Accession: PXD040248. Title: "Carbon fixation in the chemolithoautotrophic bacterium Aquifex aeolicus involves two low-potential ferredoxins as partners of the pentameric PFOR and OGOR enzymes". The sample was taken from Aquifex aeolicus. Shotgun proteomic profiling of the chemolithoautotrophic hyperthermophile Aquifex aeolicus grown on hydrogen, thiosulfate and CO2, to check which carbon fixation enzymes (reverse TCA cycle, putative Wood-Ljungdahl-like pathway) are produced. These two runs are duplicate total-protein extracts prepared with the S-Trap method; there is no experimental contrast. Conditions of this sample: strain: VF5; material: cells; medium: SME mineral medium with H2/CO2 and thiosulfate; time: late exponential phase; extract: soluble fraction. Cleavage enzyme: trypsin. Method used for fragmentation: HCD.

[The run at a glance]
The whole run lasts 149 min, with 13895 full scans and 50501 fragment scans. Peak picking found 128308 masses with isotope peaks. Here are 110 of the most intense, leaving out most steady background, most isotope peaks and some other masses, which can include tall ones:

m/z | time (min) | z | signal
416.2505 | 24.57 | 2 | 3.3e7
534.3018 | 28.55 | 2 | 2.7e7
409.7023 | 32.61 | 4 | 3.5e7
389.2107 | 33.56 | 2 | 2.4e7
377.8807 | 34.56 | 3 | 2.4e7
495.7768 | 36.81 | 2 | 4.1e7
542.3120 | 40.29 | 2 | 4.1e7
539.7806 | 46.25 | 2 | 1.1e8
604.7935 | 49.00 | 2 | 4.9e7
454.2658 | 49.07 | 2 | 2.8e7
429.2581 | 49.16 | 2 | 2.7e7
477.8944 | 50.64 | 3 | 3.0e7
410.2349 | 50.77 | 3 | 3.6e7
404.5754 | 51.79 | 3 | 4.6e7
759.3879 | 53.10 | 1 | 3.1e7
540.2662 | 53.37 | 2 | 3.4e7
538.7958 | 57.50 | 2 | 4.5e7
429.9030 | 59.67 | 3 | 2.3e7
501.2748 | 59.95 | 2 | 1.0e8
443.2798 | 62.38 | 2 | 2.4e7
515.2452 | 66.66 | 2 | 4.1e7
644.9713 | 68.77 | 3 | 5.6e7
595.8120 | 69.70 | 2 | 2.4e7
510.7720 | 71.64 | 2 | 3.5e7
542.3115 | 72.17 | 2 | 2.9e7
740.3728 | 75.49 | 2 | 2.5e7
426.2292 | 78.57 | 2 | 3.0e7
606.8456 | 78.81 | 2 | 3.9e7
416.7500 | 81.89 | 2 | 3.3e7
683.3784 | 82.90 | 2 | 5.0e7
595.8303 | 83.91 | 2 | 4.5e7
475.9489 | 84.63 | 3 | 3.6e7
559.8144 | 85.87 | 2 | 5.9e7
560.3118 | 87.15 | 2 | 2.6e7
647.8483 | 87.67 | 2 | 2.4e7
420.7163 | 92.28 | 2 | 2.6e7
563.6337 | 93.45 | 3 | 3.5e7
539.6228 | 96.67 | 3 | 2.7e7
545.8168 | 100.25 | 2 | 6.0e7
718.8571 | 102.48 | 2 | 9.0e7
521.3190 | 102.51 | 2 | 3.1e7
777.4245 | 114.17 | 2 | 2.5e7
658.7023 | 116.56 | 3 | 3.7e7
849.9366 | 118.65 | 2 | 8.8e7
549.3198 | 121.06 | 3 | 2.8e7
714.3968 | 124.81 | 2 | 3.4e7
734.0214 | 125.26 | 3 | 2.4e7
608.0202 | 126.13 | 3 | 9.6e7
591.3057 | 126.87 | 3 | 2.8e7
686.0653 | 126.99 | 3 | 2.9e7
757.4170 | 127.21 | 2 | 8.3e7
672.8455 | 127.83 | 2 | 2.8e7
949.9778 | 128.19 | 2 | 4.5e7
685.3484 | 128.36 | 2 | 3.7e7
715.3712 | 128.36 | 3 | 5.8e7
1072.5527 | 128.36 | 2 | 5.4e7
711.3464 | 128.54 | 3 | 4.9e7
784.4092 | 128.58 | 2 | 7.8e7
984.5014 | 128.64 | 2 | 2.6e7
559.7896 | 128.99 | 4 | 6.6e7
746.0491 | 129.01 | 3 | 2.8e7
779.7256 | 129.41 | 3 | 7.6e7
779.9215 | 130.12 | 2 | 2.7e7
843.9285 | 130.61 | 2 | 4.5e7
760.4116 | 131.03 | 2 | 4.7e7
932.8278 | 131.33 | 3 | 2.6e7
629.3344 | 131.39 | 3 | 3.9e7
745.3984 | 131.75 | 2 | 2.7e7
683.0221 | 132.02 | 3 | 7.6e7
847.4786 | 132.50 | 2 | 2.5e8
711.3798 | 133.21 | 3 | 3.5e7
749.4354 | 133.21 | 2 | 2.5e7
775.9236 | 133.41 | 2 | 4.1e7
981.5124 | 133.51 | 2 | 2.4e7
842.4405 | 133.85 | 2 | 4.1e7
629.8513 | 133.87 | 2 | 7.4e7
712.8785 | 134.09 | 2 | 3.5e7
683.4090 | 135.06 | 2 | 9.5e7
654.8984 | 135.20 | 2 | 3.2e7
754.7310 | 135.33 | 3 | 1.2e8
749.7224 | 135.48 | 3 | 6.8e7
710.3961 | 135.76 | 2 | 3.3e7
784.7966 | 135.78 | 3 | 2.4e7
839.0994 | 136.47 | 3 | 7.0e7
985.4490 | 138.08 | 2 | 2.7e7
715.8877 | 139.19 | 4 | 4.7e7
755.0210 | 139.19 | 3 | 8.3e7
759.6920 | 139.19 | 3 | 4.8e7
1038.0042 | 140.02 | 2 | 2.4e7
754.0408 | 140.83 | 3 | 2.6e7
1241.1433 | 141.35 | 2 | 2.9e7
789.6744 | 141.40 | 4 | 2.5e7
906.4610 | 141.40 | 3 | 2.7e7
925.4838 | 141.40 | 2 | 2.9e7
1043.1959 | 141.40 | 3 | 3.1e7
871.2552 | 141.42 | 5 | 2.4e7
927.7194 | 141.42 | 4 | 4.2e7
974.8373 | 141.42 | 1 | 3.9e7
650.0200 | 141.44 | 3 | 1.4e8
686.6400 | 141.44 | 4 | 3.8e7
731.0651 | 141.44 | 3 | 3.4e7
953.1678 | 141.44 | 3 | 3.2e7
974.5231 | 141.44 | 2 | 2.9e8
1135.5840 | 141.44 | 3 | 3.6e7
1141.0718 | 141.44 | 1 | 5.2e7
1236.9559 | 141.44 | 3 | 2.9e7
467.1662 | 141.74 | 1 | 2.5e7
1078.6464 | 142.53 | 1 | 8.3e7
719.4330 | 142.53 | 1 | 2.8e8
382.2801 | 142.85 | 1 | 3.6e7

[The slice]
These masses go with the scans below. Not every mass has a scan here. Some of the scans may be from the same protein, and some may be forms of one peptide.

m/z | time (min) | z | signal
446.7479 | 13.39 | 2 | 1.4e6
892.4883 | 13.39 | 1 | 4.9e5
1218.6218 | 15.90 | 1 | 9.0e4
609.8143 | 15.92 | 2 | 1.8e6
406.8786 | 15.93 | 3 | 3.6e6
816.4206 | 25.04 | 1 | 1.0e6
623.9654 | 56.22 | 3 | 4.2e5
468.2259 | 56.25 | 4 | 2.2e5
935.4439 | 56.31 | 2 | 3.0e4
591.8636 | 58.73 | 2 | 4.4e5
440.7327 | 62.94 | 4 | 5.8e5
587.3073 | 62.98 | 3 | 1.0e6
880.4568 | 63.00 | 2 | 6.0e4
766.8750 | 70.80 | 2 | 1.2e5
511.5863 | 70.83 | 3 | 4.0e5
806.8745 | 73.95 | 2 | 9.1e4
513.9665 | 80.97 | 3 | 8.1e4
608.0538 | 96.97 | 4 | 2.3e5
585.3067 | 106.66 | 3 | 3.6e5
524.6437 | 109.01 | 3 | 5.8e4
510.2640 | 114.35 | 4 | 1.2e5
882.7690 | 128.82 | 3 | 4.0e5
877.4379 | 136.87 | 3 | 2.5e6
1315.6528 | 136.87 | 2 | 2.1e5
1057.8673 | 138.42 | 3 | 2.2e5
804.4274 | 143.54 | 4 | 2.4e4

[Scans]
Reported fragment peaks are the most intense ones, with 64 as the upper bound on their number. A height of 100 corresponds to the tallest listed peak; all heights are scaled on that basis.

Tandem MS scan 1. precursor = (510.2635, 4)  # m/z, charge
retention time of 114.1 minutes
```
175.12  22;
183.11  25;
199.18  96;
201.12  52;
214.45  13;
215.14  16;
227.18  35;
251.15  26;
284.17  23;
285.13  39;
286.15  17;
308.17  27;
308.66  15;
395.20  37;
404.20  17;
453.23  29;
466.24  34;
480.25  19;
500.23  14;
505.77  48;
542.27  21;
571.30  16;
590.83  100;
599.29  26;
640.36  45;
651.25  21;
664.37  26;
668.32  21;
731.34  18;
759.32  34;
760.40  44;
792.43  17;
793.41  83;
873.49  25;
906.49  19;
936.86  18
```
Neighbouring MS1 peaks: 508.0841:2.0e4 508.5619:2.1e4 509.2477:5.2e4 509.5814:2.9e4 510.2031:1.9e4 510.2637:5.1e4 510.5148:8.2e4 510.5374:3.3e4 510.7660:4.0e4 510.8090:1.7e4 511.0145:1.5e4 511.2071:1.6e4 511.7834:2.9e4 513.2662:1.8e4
Top hit: FHSVAGC[Carbamidomethyl]VGIHLYEALHK
Chance of being right: 0.99
Also possible: -
From: OsmC family peroxiredoxin (aq_1515, O67481)
Peak labels: y2 284.17 | b2 285.13 | int(GIH) 308.17 | int(HSVA) 395.20 | b4-H2O 453.23 | y8++ 505.77 | b5 542.27 | a6 571.30 | y10++ 590.83 | b6 599.29 | y11++ 640.36 | b7 759.32 | y6 760.40 | y7 873.49

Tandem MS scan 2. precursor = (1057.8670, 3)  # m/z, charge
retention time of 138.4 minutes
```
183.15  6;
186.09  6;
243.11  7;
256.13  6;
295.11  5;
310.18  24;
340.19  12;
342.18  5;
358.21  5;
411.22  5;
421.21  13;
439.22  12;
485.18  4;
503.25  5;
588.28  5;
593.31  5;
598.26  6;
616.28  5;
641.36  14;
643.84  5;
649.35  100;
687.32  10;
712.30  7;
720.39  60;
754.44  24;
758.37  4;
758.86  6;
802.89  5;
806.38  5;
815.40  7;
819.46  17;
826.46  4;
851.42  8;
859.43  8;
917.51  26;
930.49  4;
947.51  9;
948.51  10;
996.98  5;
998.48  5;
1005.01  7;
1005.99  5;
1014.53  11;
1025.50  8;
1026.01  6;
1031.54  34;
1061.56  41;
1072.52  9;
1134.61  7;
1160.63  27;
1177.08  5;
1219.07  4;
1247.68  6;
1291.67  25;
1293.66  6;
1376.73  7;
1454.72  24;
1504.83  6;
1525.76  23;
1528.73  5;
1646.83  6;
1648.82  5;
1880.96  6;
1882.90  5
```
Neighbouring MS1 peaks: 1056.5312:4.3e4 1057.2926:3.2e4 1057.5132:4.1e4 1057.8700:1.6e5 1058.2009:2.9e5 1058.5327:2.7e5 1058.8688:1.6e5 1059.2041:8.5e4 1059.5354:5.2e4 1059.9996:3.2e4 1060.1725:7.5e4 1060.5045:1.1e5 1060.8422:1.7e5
Top hit: NALDKVIYNPGTC[Carbamidomethyl]SIAYMVNQVAPIEYK
Chance of being right: 0.99
Also possible: -
From: OsmC family peroxiredoxin (aq_1515, O67481)
Peak labels: b2 186.09 | int(NQ) 243.11 | int(PGT) 256.13 | int(YM) 295.11 | y2 310.18 | int(PIE) 340.19 | int(VNQ) 342.18 | int(APIE) 411.22 | y3-H2O 421.21 | y3 439.22 | int(PIEY) 503.25 | b11++ 593.31 | int(PGTC[Carbamidomethyl]SI) 616.28 | b6 641.36 | b12++ 643.84 | y5 649.35 | y6 720.39 | b7 754.44 | b14-H2O++ 758.37 | b14-NH3++ 758.86 | b15-NH3++ 815.40 | y7 819.46 | b16++ 859.43 | b8 917.51 | y8-NH3 930.49 | y8 947.51 | y8 M+1 948.51 | b9-NH3 1014.53 | b9 1031.54 | y9 1061.56 | y10 1160.63 | b21++ 1177.08 | y11 1291.67 | y12 1454.72 | y13 1525.76 | b15 1646.83

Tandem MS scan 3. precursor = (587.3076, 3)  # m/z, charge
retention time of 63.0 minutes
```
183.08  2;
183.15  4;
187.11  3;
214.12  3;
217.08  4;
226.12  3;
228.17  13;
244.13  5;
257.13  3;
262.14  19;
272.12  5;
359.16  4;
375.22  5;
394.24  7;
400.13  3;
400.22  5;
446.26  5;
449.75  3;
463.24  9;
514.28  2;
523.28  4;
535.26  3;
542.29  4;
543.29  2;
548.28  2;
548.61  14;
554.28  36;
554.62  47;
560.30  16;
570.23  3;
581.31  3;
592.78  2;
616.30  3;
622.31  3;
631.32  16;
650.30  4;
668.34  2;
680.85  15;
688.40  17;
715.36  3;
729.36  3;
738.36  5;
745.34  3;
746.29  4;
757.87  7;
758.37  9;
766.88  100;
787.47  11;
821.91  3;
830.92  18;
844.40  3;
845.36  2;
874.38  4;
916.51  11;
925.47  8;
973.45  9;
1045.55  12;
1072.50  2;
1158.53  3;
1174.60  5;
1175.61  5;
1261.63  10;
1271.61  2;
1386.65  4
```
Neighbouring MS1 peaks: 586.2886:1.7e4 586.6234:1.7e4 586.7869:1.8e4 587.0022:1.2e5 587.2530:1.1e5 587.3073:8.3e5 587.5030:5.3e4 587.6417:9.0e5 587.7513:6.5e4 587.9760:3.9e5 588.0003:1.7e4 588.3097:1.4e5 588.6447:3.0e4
Top hit: VKGDVSEEEVKNALDK
Chance of being right: 0.99
Also possible: -
From: OsmC family peroxiredoxin (aq_1515, O67481)
Peak labels: int(VS) 187.11 | int(SE) 217.08 | b2 228.17 | y2-H2O 244.13 | y2 262.14 | int(GDV) 272.12 | int(GDVS) 359.16 | y3 375.22 | y7++ 394.24 | b4 400.22 | y4 446.26 | y8-H2O++ 449.75 | y9-H2O++ 514.28 | y9++ 523.28 | y5-H2O 542.29 | y15+++ 554.28 | y15+++ M+1 554.62 | y5 560.30 | precursor-H2O+++ 581.31 | y11-H2O++ 622.31 | y11++ 631.32 | y12++ 680.85 | y6 688.40 | b7 715.36 | y13-H2O++ 729.36 | y13++ 738.36 | y14-H2O++ 757.87 | y14-NH3++ 758.37 | y14++ 766.88 | y7 787.47 | y15-H2O++ 821.91 | y15++ 830.92 | b8 844.40 | y8 916.51 | b9 973.45 | y9 1045.55 | y10 1174.60 | y10 M+1 1175.61 | y11 1261.63

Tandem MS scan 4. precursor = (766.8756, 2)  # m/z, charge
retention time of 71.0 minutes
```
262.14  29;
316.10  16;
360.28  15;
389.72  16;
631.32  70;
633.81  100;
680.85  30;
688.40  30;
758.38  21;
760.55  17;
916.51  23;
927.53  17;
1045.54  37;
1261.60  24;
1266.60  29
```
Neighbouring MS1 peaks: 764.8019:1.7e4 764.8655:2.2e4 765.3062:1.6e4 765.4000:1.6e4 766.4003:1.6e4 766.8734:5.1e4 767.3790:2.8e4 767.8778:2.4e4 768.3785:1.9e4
Relative to scan 3, this peptide measures about 227.16 Da lighter. The peaks in common include that scan's y2, y6, y8, y9, y11++ and y12++.
Top hit: GDVSEEEVKNALDK
Chance of being right: 0.90
Also possible: -
From: OsmC family peroxiredoxin (aq_1515, O67481)
Peak labels: y2 262.14 | y11++ 631.32 | y12++ 680.85 | y6 688.40 | precursor-NH3++ 758.38 | y8 916.51 | y9 1045.54

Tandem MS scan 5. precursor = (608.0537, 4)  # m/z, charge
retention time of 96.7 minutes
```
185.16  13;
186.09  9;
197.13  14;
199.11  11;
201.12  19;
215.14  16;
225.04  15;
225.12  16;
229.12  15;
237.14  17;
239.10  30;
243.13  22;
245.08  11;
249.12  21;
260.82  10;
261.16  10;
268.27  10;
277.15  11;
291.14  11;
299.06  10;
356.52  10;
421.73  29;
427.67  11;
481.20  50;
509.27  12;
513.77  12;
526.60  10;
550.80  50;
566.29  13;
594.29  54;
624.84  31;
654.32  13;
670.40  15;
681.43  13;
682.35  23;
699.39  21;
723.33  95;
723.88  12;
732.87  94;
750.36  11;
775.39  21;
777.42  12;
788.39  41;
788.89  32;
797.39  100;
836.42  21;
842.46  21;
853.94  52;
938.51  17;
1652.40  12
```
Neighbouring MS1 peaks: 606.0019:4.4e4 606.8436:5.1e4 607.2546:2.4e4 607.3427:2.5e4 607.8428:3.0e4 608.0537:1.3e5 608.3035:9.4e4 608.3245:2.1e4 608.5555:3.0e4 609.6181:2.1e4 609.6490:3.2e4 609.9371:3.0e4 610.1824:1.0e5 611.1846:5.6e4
Top hit: HVEDIEIETDAERITDRYPK
Chance of being right: 0.90
Also possible: -
From: OsmC family peroxiredoxin (aq_1515, O67481)
Peak labels: int(IT-H2O) 197.13 | int(VE-CO) 201.12 | int(IT) 215.14 | int(IE-H2O) 225.12 | int(VE) 229.12 | b2 237.14 | int(IE) 243.13 | int(ED) 245.08 | b4 481.20 | b5 594.29 | y10++ 624.84 | y11++ 682.35 | b6 723.33 | y12-H2O++ 723.88 | y12++ 732.87 | y13-H2O++ 788.39 | y13-NH3++ 788.89 | y13++ 797.39 | b7 836.42 | y14++ 853.94

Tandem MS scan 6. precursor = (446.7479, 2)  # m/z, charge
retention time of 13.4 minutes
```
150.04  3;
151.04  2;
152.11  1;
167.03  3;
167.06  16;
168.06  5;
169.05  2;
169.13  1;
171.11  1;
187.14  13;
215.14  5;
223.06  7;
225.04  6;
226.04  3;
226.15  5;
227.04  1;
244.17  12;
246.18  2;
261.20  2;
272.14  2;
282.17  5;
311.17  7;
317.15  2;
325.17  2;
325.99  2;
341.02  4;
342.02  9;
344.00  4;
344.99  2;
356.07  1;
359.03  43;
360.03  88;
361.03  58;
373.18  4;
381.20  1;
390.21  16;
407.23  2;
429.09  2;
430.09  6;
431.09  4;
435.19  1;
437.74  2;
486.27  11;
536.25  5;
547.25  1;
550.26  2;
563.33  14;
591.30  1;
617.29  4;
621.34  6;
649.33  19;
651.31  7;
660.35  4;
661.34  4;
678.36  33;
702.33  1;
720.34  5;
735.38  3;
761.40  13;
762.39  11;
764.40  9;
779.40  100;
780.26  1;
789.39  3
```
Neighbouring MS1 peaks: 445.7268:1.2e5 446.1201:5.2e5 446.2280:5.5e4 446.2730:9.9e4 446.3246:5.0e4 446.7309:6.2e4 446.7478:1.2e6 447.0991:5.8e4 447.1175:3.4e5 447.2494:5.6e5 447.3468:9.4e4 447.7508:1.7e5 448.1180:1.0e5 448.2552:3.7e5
Top hit: ITDRYPK
Chance of being right: 0.99
Also possible: -
From: OsmC family peroxiredoxin (aq_1515, O67481)
Peak labels: a2 187.14 | b2 215.14 | y2-H2O 226.15 | y2 244.17 | int(DR) 272.14 | y4++ 282.17 | b5++ 325.17 | int(TDR) 373.18 | y6-H2O++ 381.20 | y6++ 390.21 | y3 407.23 | precursor-H2O++ 437.74 | b4 486.27 | int(TDRY) 536.25 | y4 563.33 | a5 621.34 | b5 649.33 | y5-H2O 660.35 | y5 678.36 | y6-H2O 761.40 | y6-NH3 762.39 | y6 779.40

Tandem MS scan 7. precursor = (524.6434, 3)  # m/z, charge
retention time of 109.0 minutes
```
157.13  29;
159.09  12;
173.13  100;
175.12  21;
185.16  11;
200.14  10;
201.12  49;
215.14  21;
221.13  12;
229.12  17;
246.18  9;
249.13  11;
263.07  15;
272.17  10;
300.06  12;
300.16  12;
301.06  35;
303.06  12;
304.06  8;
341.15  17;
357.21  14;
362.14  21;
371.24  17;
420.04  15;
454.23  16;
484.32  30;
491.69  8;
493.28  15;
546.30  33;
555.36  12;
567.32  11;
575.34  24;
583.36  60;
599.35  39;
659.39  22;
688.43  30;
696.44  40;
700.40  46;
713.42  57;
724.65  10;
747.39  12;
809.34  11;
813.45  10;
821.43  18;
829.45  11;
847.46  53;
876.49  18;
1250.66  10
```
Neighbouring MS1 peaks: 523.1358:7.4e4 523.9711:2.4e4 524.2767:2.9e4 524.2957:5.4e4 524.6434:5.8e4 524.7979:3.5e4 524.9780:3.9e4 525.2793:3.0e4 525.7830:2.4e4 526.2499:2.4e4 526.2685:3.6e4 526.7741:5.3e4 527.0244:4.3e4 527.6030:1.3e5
Top hit: VRDIVIYPNEILK
Chance of being right: 0.80
Also possible: -
From: Peptide deformylase (def, O66847), if the peptide is right
Peak labels: int(PNE) 341.15 | y6++ 357.21 | int(PNEI) 454.23 | int(PNEIL) 567.32 | b5 583.36 | b6 696.44 | y6 713.42 | y7 876.49

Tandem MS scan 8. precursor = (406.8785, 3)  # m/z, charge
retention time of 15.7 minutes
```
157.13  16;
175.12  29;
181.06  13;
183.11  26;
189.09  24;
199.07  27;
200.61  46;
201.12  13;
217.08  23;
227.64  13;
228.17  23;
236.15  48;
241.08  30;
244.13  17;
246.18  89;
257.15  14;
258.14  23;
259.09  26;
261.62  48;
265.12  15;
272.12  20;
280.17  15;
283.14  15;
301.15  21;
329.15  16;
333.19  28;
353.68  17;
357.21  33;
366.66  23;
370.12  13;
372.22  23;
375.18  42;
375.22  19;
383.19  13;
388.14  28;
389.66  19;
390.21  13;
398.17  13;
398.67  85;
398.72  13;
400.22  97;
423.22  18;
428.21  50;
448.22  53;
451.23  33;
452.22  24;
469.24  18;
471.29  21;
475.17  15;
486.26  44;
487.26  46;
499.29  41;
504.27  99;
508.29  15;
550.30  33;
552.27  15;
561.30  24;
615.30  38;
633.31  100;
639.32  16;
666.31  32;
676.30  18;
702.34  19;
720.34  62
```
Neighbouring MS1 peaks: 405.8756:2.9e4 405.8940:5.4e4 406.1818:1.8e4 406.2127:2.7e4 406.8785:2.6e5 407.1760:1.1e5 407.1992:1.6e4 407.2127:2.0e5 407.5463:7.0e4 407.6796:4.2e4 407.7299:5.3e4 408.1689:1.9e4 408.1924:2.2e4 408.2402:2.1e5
Compared with scan 3, this peptide measures about 541.29 Da lighter. Shared peaks include scan 3's b2 and b4. Moved by the same mass: scan 3's y7 to 246.18 (y2 here), y8 to 375.22 (y3 here), y9 to 504.27 (y4 here), y10 to 633.31 (y5 here), y11 to 720.34 (y6 here).
Top hit: VKGDVSEEEVK
Chance of being right: 0.99
Also possible: -
From: OsmC family peroxiredoxin (aq_1515, O67481)
Peak labels: b4++ 200.61 | b2 228.17 | y2 246.18 | int(GDV) 272.12 | int(KGD) 301.15 | y3-H2O 357.21 | int(EEE-H2O) 370.12 | a4 372.22 | y3 375.22 | b4-NH3 383.19 | int(EEE) 388.14 | b4 400.22 | a5 471.29 | int(SEEE) 475.17 | y4-H2O 486.26 | b5 499.29 | y4 504.27 | y5-H2O 615.30 | y5 633.31 | y6-H2O 702.34 | y6 720.34

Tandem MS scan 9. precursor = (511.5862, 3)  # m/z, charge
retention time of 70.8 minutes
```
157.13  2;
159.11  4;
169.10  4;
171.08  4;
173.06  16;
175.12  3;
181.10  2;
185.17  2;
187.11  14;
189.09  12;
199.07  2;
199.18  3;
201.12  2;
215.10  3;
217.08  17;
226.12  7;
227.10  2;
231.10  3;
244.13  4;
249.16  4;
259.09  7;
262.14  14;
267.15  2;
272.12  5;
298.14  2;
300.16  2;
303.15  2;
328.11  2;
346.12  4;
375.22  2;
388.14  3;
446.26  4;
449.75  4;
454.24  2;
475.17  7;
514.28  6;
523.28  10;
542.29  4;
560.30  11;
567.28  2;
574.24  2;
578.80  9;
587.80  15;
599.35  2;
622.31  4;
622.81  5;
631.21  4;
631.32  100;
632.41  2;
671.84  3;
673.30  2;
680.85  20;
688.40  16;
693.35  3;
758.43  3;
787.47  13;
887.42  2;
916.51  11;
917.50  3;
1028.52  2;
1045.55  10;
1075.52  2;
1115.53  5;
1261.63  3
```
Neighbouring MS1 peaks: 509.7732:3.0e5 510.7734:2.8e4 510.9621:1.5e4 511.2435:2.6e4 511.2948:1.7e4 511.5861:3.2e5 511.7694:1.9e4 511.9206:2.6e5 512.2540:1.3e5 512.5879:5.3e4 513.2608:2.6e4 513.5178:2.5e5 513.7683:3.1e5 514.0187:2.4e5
Same neutral mass as scan 4, in a different charge state and at about the same time. Shared peaks include scan 4's y2, y6, y8, y9, y11++ and y12++.
Top hit: GDVSEEEVKNALDK
Chance of being right: 0.99
Also possible: -
From: OsmC family peroxiredoxin (aq_1515, O67481)
Peak labels: int(VS-CO) 159.11 | int(VS-H2O) 169.10 | b2 173.06 | int(VS) 187.11 | int(SE-CO) 189.09 | int(SE-H2O) 199.07 | int(DV) 215.10 | int(SE) 217.08 | int(EE-CO) 231.10 | a3 244.13 | int(EE) 259.09 | y2 262.14 | b3 272.12 | int(ALD) 300.16 | int(SEE-H2O) 328.11 | int(SEE) 346.12 | y3 375.22 | int(EEE) 388.14 | y4 446.26 | y8-H2O++ 449.75 | y12+++ 454.24 | int(SEEE) 475.17 | y9-H2O++ 514.28 | y9++ 523.28 | y5-H2O 542.29 | y5 560.30 | y10-H2O++ 578.80 | y10++ 587.80 | y11-H2O++ 622.31 | y11-NH3++ 622.81 | y11++ 631.32 | y12-H2O++ 671.84 | y12++ 680.85 | y6 688.40 | y7 787.47 | y8 916.51 | y9-NH3 1028.52 | y9 1045.55 | y11 1261.63

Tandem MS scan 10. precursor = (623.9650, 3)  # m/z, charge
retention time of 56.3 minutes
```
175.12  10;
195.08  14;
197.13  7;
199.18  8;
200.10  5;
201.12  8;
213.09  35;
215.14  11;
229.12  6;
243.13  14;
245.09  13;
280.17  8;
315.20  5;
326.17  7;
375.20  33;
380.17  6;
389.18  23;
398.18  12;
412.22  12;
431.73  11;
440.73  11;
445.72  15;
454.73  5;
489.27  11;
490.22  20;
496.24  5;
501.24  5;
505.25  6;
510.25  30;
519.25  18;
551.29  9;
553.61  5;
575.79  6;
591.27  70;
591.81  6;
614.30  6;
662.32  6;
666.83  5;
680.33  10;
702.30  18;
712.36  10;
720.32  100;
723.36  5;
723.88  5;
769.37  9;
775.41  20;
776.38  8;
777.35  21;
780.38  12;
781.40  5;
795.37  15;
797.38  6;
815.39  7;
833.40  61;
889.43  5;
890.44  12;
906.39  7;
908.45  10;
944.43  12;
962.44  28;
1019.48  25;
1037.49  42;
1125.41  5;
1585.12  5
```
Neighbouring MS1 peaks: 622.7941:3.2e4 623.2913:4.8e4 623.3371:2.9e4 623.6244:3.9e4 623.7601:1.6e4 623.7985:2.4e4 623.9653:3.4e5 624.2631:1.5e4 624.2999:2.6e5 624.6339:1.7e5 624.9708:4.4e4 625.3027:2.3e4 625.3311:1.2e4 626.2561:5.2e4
Top hit: EGKHVEDIEIETDAER
Chance of being right: 0.99
Also possible: -
From: OsmC family peroxiredoxin (aq_1515, O67481)
Peak labels: y1 175.12 | int(VE-CO) 201.12 | int(IE-CO) 215.14 | int(VE) 229.12 | int(IE) 243.13 | y3 375.20 | b7-H2O++ 389.18 | b7++ 398.18 | b8-H2O++ 445.72 | b8++ 454.73 | y4 490.22 | b9++ 519.25 | b5 551.29 | b10++ 575.79 | y5 591.27 | b6-H2O 662.32 | b6 680.33 | y6-H2O 702.30 | y6 720.32 | b7-H2O 777.35 | b7 795.37 | y7-H2O 815.39 | y7 833.40 | b8-H2O 890.44 | b8 908.45 | y8-H2O 944.43 | y8 962.44 | b9-H2O 1019.48 | b9 1037.49

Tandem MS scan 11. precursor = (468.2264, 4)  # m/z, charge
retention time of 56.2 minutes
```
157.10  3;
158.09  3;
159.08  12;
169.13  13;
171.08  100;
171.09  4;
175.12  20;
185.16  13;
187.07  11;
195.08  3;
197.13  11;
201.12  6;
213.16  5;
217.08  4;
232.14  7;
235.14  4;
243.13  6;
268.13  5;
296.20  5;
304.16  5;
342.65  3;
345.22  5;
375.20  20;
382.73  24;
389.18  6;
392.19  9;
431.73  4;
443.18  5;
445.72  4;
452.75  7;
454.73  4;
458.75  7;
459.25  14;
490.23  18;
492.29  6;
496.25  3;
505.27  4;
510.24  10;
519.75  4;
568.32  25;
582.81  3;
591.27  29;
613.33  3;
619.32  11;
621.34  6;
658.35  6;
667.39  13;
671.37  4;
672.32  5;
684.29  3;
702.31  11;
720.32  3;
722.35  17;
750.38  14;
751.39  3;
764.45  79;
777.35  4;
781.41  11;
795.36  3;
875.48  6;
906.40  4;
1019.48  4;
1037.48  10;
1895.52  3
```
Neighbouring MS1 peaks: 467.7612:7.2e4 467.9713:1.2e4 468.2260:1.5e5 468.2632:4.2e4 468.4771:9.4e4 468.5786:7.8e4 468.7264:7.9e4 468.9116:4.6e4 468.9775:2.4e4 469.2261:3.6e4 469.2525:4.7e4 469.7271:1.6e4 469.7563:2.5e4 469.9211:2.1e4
Same neutral mass as scan 10, at another charge and at about the same time. The peaks in common include scan 10's b7, b8++, b9, y1, y3, y4, y5 and y6.
Top hit: EGKHVEDIEIETDAER
Chance of being right: 0.99
Also possible: -
From: OsmC family peroxiredoxin (aq_1515, O67481)
Peak labels: y1-NH3 158.09 | a2 159.08 | y1 175.12 | b2 187.07 | y2 304.16 | y3 375.20 | b7-H2O++ 389.18 | b8-H2O++ 445.72 | b8++ 454.73 | y4 490.23 | b9-H2O++ 510.24 | y5 591.27 | y6-H2O 702.31 | y6 720.32 | b7-H2O 777.35 | b7 795.36 | b9-H2O 1019.48 | b9 1037.48

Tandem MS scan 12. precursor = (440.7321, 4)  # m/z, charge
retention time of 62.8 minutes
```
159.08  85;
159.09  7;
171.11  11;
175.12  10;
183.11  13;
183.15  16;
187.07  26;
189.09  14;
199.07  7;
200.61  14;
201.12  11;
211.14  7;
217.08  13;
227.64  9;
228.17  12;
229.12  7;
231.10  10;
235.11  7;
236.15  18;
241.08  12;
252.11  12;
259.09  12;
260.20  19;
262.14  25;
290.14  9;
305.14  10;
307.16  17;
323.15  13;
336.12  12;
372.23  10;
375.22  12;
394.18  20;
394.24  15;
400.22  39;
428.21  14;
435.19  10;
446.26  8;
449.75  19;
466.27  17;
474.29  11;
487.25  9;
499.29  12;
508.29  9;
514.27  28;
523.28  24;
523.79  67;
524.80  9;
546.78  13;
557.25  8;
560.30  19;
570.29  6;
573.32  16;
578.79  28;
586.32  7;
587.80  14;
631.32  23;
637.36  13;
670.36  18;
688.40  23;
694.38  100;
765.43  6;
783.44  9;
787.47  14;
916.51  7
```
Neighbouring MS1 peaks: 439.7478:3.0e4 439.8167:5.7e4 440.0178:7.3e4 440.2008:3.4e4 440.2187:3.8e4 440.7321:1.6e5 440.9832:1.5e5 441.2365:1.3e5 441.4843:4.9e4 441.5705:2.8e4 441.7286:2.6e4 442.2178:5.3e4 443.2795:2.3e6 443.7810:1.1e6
Same neutral mass as scan 3, at another charge and at about the same time. Recurring here: scan 3's y4, y5, y6, y7, y7++, y8, y9++ and y11++.
Top hit: VKGDVSEEEVKNALDK
Chance of being right: 0.99
Also possible: -
From: OsmC family peroxiredoxin (aq_1515, O67481)
Peak labels: b4++ 200.61 | b2-NH3 211.14 | b2 228.17 | y2 262.14 | a4 372.23 | y3 375.22 | y7++ 394.24 | b4 400.22 | y4 446.26 | y8-H2O++ 449.75 | b5 499.29 | y9-H2O++ 514.27 | y9++ 523.28 | y5 560.30 | y10-H2O++ 578.79 | b6 586.32 | y10++ 587.80 | y11++ 631.32 | y6 688.40 | y7 787.47 | y8 916.51

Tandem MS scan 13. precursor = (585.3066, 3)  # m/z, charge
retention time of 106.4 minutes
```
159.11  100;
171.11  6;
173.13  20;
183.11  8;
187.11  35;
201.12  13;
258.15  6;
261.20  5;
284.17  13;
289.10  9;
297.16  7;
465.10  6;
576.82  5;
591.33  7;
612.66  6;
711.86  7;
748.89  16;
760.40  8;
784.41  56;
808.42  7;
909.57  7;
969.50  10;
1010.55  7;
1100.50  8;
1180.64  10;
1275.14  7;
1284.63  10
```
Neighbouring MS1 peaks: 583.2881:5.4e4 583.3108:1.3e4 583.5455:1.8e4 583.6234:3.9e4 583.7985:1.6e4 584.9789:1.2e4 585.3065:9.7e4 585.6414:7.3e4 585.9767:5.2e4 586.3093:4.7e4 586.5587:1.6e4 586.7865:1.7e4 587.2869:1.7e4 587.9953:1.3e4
Against scan 1, the neutral mass is about 284.13 Da lighter. Recurring here: that scan's y2 and y6. Shifted by that mass: scan 1's b5 to 258.15 (b3 here).
Top hit: SVAGC[Carbamidomethyl]VGIHLYEALHK
Chance of being right: 0.90
Also possible: -
From: OsmC family peroxiredoxin (aq_1515, O67481)
Peak labels: a2 159.11 | int(VA) 171.11 | b2 187.11 | b3 258.15 | y2 284.17 | int(AGC[Carbamidomethyl]) 289.10 | b4-H2O 297.16 | y12-NH3++ 711.86 | y13++ 748.89 | y6 760.40 | y14++ 784.41 | y8 1010.55 | y10 1180.64

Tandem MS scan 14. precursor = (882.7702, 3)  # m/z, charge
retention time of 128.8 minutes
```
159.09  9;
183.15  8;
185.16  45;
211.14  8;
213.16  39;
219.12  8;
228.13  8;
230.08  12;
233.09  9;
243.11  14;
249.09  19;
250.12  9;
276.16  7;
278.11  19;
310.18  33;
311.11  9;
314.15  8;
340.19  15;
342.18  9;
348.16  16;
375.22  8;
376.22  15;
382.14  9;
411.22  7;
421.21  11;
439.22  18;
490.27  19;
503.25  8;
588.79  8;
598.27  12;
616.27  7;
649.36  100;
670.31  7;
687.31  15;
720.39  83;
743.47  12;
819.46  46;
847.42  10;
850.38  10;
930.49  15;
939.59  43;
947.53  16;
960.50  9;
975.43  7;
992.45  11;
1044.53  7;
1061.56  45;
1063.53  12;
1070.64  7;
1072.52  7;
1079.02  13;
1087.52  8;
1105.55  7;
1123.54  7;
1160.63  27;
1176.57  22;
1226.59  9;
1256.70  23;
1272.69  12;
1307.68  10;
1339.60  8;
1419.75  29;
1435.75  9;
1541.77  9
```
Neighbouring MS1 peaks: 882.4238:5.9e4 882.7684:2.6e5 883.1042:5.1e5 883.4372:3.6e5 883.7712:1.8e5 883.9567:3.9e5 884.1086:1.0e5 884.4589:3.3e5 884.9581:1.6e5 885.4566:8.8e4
Compared with scan 2, this peptide measures about 525.29 Da lighter. Recurring here: that scan's y2, y3, y5, y6, y7, y8, y9 and y10.
Top hit: VIYNPGTC[Carbamidomethyl]SIAYM[Oxidation]VNQVAPIEYK
Chance of being right: 0.99
Also possible: -
From: OsmC family peroxiredoxin (aq_1515, O67481)
Peak labels: int(PI-CO) 183.15 | a2 185.16 | int(PI) 211.14 | b2 213.16 | int(QV) 228.13 | int(NQ) 243.11 | int(YN-CO) 250.12 | int(YN) 278.11 | y2 310.18 | int(YM[Oxidation]) 311.11 | int(PIE) 340.19 | int(VNQ) 342.18 | b3 376.22 | int(AYM[Oxidation]) 382.14 | int(APIE) 411.22 | y3-H2O 421.21 | y3 439.22 | b4 490.27 | int(PIEY) 503.25 | int(PGTC[Carbamidomethyl]SI) 616.27 | y5 649.36 | y6 720.39 | y7 819.46 | y8-NH3 930.49 | y8 947.53 | b9-NH3 975.43 | b9 992.45 | y9-NH3 1044.53 | y9 1061.56 | y19++ 1079.02 | b10-H2O 1087.52 | b10 1105.55 | y10 1160.63 | b11 1176.57 | y11 1307.68 | y13 1541.77

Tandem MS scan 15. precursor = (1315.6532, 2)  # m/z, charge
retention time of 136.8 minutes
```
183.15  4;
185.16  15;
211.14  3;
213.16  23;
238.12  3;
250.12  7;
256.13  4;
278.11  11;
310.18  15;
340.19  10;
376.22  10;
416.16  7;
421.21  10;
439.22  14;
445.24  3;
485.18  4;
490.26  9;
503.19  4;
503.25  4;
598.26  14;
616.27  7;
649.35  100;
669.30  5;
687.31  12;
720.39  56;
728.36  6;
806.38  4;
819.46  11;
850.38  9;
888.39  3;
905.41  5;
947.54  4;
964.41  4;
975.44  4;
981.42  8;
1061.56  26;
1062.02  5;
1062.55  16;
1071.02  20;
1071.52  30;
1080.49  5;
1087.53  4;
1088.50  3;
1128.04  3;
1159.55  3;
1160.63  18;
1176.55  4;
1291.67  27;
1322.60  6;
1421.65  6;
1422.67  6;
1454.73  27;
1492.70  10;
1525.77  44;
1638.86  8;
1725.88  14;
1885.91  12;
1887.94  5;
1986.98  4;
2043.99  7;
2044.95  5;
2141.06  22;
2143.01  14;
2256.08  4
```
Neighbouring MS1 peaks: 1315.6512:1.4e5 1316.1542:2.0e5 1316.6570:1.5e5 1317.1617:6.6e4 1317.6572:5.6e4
Against scan 14, this peptide measures about 16.00 Da lighter. The peaks in common include that scan's b4, y2, y3, y5, y6, y7, y9 and y10. Moved by the same mass, divided by the ion's charge: scan 14's y11 to 1291.67, y13 to 1525.77, y19++ to 1071.02.
Top hit: VIYNPGTC[Carbamidomethyl]SIAYMVNQVAPIEYK
Chance of being right: 0.99
Also possible: -
From: OsmC family peroxiredoxin (aq_1515, O67481)
Peak labels: int(PI-CO) 183.15 | a2 185.16 | int(PI) 211.14 | b2 213.16 | int(PGT-H2O) 238.12 | int(YN-CO) 250.12 | int(PGT) 256.13 | int(YN) 278.11 | y2 310.18 | int(PIE) 340.19 | b3 376.22 | int(PGTC[Carbamidomethyl]) 416.16 | y3-H2O 421.21 | y3 439.22 | b4 490.26 | int(PGTC[Carbamidomethyl]S) 503.19 | int(PIEY) 503.25 | int(PGTC[Carbamidomethyl]SI) 616.27 | y5 649.35 | y6 720.39 | b7-NH3 728.36 | y7 819.46 | b8-NH3 888.39 | b8 905.41 | y9 1061.56 | y19-H2O++ 1062.02 | y19++ 1071.02 | y19++ M+1 1071.52 | b10-H2O 1087.53 | b10-NH3 1088.50 | y20++ 1128.04 | b11-NH3 1159.55 | y10 1160.63 | y11 1291.67 | b12-NH3 1322.60 | y12 1454.73 | y13 1525.77 | y14 1638.86 | y15 1725.88 | y16 1885.91 | y17 1986.98 | y18 2043.99 | y19 2141.06

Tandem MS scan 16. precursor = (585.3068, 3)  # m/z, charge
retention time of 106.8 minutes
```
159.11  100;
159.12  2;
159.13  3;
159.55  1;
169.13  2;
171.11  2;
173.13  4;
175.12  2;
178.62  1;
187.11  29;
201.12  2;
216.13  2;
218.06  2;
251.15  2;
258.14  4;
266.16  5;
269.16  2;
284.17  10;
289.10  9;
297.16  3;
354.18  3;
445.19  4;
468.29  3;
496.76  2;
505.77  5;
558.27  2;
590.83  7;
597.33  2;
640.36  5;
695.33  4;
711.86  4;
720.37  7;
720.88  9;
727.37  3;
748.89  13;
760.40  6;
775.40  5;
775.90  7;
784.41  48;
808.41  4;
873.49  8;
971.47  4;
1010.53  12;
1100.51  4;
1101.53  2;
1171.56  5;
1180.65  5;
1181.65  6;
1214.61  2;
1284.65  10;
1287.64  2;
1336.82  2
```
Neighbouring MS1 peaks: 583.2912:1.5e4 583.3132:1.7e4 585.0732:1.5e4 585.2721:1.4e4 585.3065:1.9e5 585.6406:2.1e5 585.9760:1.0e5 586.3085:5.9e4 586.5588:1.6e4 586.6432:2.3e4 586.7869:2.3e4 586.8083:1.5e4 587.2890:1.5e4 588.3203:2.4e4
The same precursor as scan 13 and at about the same time. Shared peaks include that scan's b2, b3, y2, y6, y8, y10, y13++ and y14++.
Top hit: SVAGC[Carbamidomethyl]VGIHLYEALHK
Chance of being right: 0.99
Also possible: -
From: OsmC family peroxiredoxin (aq_1515, O67481)
Peak labels: a2 159.11 | int(VA) 171.11 | b2 187.11 | int(GC[Carbamidomethyl]) 218.06 | int(IH) 251.15 | b3 258.14 | y2-H2O 266.16 | y2 284.17 | int(AGC[Carbamidomethyl]) 289.10 | b4-H2O 297.16 | y4 468.29 | y8-H2O++ 496.76 | y8++ 505.77 | y10++ 590.83 | y5 597.33 | y11++ 640.36 | y12-NH3++ 711.86 | y12++ 720.37 | y12++ M+1 720.88 | y13++ 748.89 | y6 760.40 | y14-H2O++ 775.40 | y14-H2O++ M+1 775.90 | y14++ 784.41 | y7 873.49 | y8 1010.53 | y10 1180.65 | y10 M+1 1181.65

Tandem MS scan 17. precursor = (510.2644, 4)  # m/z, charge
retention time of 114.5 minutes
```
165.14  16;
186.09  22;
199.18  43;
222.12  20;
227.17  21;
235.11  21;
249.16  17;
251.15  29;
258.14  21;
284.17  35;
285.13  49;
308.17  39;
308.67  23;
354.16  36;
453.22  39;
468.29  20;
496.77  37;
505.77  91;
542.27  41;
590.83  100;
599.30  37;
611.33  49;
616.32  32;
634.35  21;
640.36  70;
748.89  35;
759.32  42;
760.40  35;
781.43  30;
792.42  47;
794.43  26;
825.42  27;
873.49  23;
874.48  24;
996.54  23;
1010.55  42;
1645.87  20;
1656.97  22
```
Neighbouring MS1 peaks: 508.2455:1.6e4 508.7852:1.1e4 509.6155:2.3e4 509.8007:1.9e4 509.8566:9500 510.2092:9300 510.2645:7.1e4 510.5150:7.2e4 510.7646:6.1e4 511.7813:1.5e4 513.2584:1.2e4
The same precursor as scan 1 and at about the same time. The peaks in common include scan 1's b6, b7, y2, y6, y7, y8++, y10++ and y11++.
Top hit: FHSVAGC[Carbamidomethyl]VGIHLYEALHK
Chance of being right: 0.99
Also possible: -
From: OsmC family peroxiredoxin (aq_1515, O67481)
Peak labels: int(IH) 251.15 | int(SVA) 258.14 | y2 284.17 | b2 285.13 | int(GIH) 308.17 | b3-H2O 354.16 | b4-H2O 453.22 | y4 468.29 | y8-H2O++ 496.77 | y8++ 505.77 | b5 542.27 | y10++ 590.83 | b6 599.30 | y11++ 640.36 | y13++ 748.89 | b7 759.32 | y6 760.40 | y15-NH3++ 825.42 | y7 873.49 | y8 1010.55

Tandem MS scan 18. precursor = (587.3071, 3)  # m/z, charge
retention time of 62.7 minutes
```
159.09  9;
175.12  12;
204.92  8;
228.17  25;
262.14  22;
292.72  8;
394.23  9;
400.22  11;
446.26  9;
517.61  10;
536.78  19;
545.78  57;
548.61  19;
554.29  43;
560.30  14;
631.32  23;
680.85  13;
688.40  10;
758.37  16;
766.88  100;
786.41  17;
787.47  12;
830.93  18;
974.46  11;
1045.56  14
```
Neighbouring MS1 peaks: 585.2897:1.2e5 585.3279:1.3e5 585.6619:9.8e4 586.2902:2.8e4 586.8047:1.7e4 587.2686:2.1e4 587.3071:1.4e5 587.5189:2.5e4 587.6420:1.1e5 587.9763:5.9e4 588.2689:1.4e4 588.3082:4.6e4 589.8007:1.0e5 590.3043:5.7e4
The same neutral mass as scan 12, at another charge and at about the same time. The peaks in common include that scan's b2, b4, y2, y4, y5, y6, y7 and y11++.
Top hit: VKGDVSEEEVKNALDK
Chance of being right: 0.99
Also possible: -
From: OsmC family peroxiredoxin (aq_1515, O67481)
Peak labels: b2 228.17 | y2 262.14 | b4 400.22 | y4 446.26 | y15+++ 554.29 | y5 560.30 | y11++ 631.32 | y12++ 680.85 | y6 688.40 | y14-NH3++ 758.37 | y14++ 766.88 | y7 787.47 | y15++ 830.93 | y9 1045.56

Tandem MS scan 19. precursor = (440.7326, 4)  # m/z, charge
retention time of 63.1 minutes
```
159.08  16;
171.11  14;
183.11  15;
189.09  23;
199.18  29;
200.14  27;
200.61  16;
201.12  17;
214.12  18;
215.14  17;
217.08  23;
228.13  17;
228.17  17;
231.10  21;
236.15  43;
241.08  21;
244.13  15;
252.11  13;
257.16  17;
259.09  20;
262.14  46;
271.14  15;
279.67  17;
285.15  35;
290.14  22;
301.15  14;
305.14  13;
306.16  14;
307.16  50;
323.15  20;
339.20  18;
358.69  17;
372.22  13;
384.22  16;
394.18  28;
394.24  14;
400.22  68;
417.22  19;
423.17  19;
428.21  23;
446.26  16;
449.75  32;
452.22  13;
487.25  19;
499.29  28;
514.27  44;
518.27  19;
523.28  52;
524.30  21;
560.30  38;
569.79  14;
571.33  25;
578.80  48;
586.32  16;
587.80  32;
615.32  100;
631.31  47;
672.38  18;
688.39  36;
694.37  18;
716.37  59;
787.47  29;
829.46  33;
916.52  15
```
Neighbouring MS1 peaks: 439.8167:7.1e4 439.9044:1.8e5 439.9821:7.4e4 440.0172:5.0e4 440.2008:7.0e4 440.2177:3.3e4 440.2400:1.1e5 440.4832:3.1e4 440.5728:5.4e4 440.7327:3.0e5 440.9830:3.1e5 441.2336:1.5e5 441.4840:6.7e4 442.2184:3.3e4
The same neutral mass as scan 3, at another charge and at about the same time. Recurring here: that scan's y4, y5, y6, y7, y7++, y8, y9++ and y11++.
Top hit: VKGDVSEEEVKNALDK
Chance of being right: 0.99
Also possible: -
From: OsmC family peroxiredoxin (aq_1515, O67481)
Peak labels: b4++ 200.61 | b2 228.17 | y2-H2O 244.13 | y2 262.14 | b6-NH3++ 285.15 | int(KGD) 301.15 | a4 372.22 | y7++ 394.24 | b4 400.22 | y4 446.26 | y8-H2O++ 449.75 | b5 499.29 | y9-H2O++ 514.27 | y9++ 523.28 | y5 560.30 | y10-H2O++ 578.80 | b6 586.32 | y10++ 587.80 | y11++ 631.31 | y6 688.39 | y7 787.47 | y8 916.52

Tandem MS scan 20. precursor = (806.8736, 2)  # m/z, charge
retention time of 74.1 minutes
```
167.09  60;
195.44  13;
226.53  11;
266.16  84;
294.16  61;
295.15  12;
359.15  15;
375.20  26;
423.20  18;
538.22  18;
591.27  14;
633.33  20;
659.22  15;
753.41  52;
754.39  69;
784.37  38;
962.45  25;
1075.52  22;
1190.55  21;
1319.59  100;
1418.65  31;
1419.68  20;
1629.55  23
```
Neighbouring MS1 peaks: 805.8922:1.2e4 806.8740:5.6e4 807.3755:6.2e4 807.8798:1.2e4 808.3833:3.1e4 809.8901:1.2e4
Top hit: [Carbamidomethyl]-HVEDIEIETDAER
Chance of being right: 0.45
Also possible: H[Carbamidomethyl]VEDIEIETDAER 0.40
Same sequence; the site is what is uncertain.
From: OsmC family peroxiredoxin (aq_1515, O67481)
Peak labels (top candidate): a1 167.09 | a2 266.16 | b2 294.16 | y3 375.20 | b3 423.20 | b4 538.22 | y5 591.27 | y8 962.45 | y9 1075.52 | y10 1190.55 | y11 1319.59 | y12 1418.65

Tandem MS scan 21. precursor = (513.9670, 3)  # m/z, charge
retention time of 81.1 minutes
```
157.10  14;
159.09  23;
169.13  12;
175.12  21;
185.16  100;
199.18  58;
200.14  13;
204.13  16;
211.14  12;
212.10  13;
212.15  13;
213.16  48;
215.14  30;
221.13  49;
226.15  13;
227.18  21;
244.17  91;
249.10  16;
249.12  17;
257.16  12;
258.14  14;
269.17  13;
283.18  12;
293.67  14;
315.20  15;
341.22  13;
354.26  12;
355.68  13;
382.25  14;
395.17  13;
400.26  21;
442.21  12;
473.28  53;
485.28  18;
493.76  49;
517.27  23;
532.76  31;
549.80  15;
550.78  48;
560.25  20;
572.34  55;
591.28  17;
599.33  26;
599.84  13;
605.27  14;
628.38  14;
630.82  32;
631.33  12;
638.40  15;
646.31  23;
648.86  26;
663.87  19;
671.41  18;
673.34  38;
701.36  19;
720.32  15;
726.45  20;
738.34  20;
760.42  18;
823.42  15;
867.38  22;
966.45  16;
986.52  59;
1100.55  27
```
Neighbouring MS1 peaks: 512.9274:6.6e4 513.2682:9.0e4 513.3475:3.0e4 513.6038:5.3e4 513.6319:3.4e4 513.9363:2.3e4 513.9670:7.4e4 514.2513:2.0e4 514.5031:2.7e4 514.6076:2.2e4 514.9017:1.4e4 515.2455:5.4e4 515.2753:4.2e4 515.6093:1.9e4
Top hit: LVLINPEIKEGEGK isolated at M+1
Chance of being right: 0.65
Also possible: -
From: Peptide deformylase (def, O66847), if the peptide is right
Peak labels: a2 185.16 | y2 204.13 | b2 213.16 | int(LIN) 341.22 | y9++ 493.76 | y10++ 550.78 | y12++ 663.87 | y7 760.42 | y9 986.52 | y10 1100.55

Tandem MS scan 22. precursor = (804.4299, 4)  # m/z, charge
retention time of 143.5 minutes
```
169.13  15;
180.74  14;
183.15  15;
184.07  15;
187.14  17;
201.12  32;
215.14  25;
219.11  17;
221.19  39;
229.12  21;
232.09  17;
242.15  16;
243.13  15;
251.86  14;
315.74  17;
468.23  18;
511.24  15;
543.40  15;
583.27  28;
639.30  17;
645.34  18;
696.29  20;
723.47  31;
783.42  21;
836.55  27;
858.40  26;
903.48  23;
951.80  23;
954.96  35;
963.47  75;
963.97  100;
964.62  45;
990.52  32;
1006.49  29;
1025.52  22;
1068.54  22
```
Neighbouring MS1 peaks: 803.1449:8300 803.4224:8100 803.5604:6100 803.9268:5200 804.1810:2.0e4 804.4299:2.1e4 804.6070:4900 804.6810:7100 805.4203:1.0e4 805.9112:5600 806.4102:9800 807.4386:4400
Top hit: unassigned

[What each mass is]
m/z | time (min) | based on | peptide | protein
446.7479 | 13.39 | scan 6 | ITDRYPK | OsmC family peroxiredoxin (O67481)
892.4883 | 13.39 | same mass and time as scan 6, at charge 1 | ITDRYPK | OsmC family peroxiredoxin (O67481)
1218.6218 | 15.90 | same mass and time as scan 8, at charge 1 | VKGDVSEEEVK | OsmC family peroxiredoxin (O67481)
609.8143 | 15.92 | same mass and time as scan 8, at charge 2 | VKGDVSEEEVK | OsmC family peroxiredoxin (O67481)
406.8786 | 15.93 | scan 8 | VKGDVSEEEVK | OsmC family peroxiredoxin (O67481)
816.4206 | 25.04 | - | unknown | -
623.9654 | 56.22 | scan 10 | EGKHVEDIEIETDAER | OsmC family peroxiredoxin (O67481)
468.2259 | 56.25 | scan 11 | EGKHVEDIEIETDAER | OsmC family peroxiredoxin (O67481)
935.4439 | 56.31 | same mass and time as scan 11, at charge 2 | EGKHVEDIEIETDAER | OsmC family peroxiredoxin (O67481)
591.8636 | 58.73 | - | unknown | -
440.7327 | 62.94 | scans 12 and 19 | VKGDVSEEEVKNALDK | OsmC family peroxiredoxin (O67481)
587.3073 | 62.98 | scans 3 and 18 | VKGDVSEEEVKNALDK | OsmC family peroxiredoxin (O67481)
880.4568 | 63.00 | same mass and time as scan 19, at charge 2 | VKGDVSEEEVKNALDK | OsmC family peroxiredoxin (O67481)
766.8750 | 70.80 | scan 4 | GDVSEEEVKNALDK | OsmC family peroxiredoxin (O67481)
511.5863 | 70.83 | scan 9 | GDVSEEEVKNALDK | OsmC family peroxiredoxin (O67481)
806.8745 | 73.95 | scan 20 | [Carbamidomethyl]-HVEDIEIETDAER (site uncertain) | OsmC family peroxiredoxin (O67481)
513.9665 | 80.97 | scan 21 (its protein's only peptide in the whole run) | LVLINPEIKEGEGK isolated at M+1 (uncertain) | def, if the peptide is right (rests on one peptide)
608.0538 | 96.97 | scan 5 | HVEDIEIETDAERITDRYPK | OsmC family peroxiredoxin (O67481)
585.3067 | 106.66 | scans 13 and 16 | SVAGC[Carbamidomethyl]VGIHLYEALHK | OsmC family peroxiredoxin (O67481)
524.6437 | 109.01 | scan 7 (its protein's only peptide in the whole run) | VRDIVIYPNEILK (uncertain) | def, if the peptide is right (rests on one peptide)
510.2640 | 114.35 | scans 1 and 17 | FHSVAGC[Carbamidomethyl]VGIHLYEALHK | OsmC family peroxiredoxin (O67481)
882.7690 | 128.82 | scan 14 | VIYNPGTC[Carbamidomethyl]SIAYM[Oxidation]VNQVAPIEYK | OsmC family peroxiredoxin (O67481)
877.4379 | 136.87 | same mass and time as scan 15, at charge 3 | VIYNPGTC[Carbamidomethyl]SIAYMVNQVAPIEYK | OsmC family peroxiredoxin (O67481)
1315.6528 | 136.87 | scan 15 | VIYNPGTC[Carbamidomethyl]SIAYMVNQVAPIEYK | OsmC family peroxiredoxin (O67481)
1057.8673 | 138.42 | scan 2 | NALDKVIYNPGTC[Carbamidomethyl]SIAYMVNQVAPIEYK | OsmC family peroxiredoxin (O67481)
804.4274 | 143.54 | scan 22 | unknown | -

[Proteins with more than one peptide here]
- Scans 1, 2, 3, 4, 5, 6, 8, 9, 10, 11, 12, 13, 14, 15, 16, 17, 18, 19 and 20: 11 peptides of OsmC family peroxiredoxin (aq_1515, O67481). These scans cover residues 45-85 and 96-134 of its 138 residues.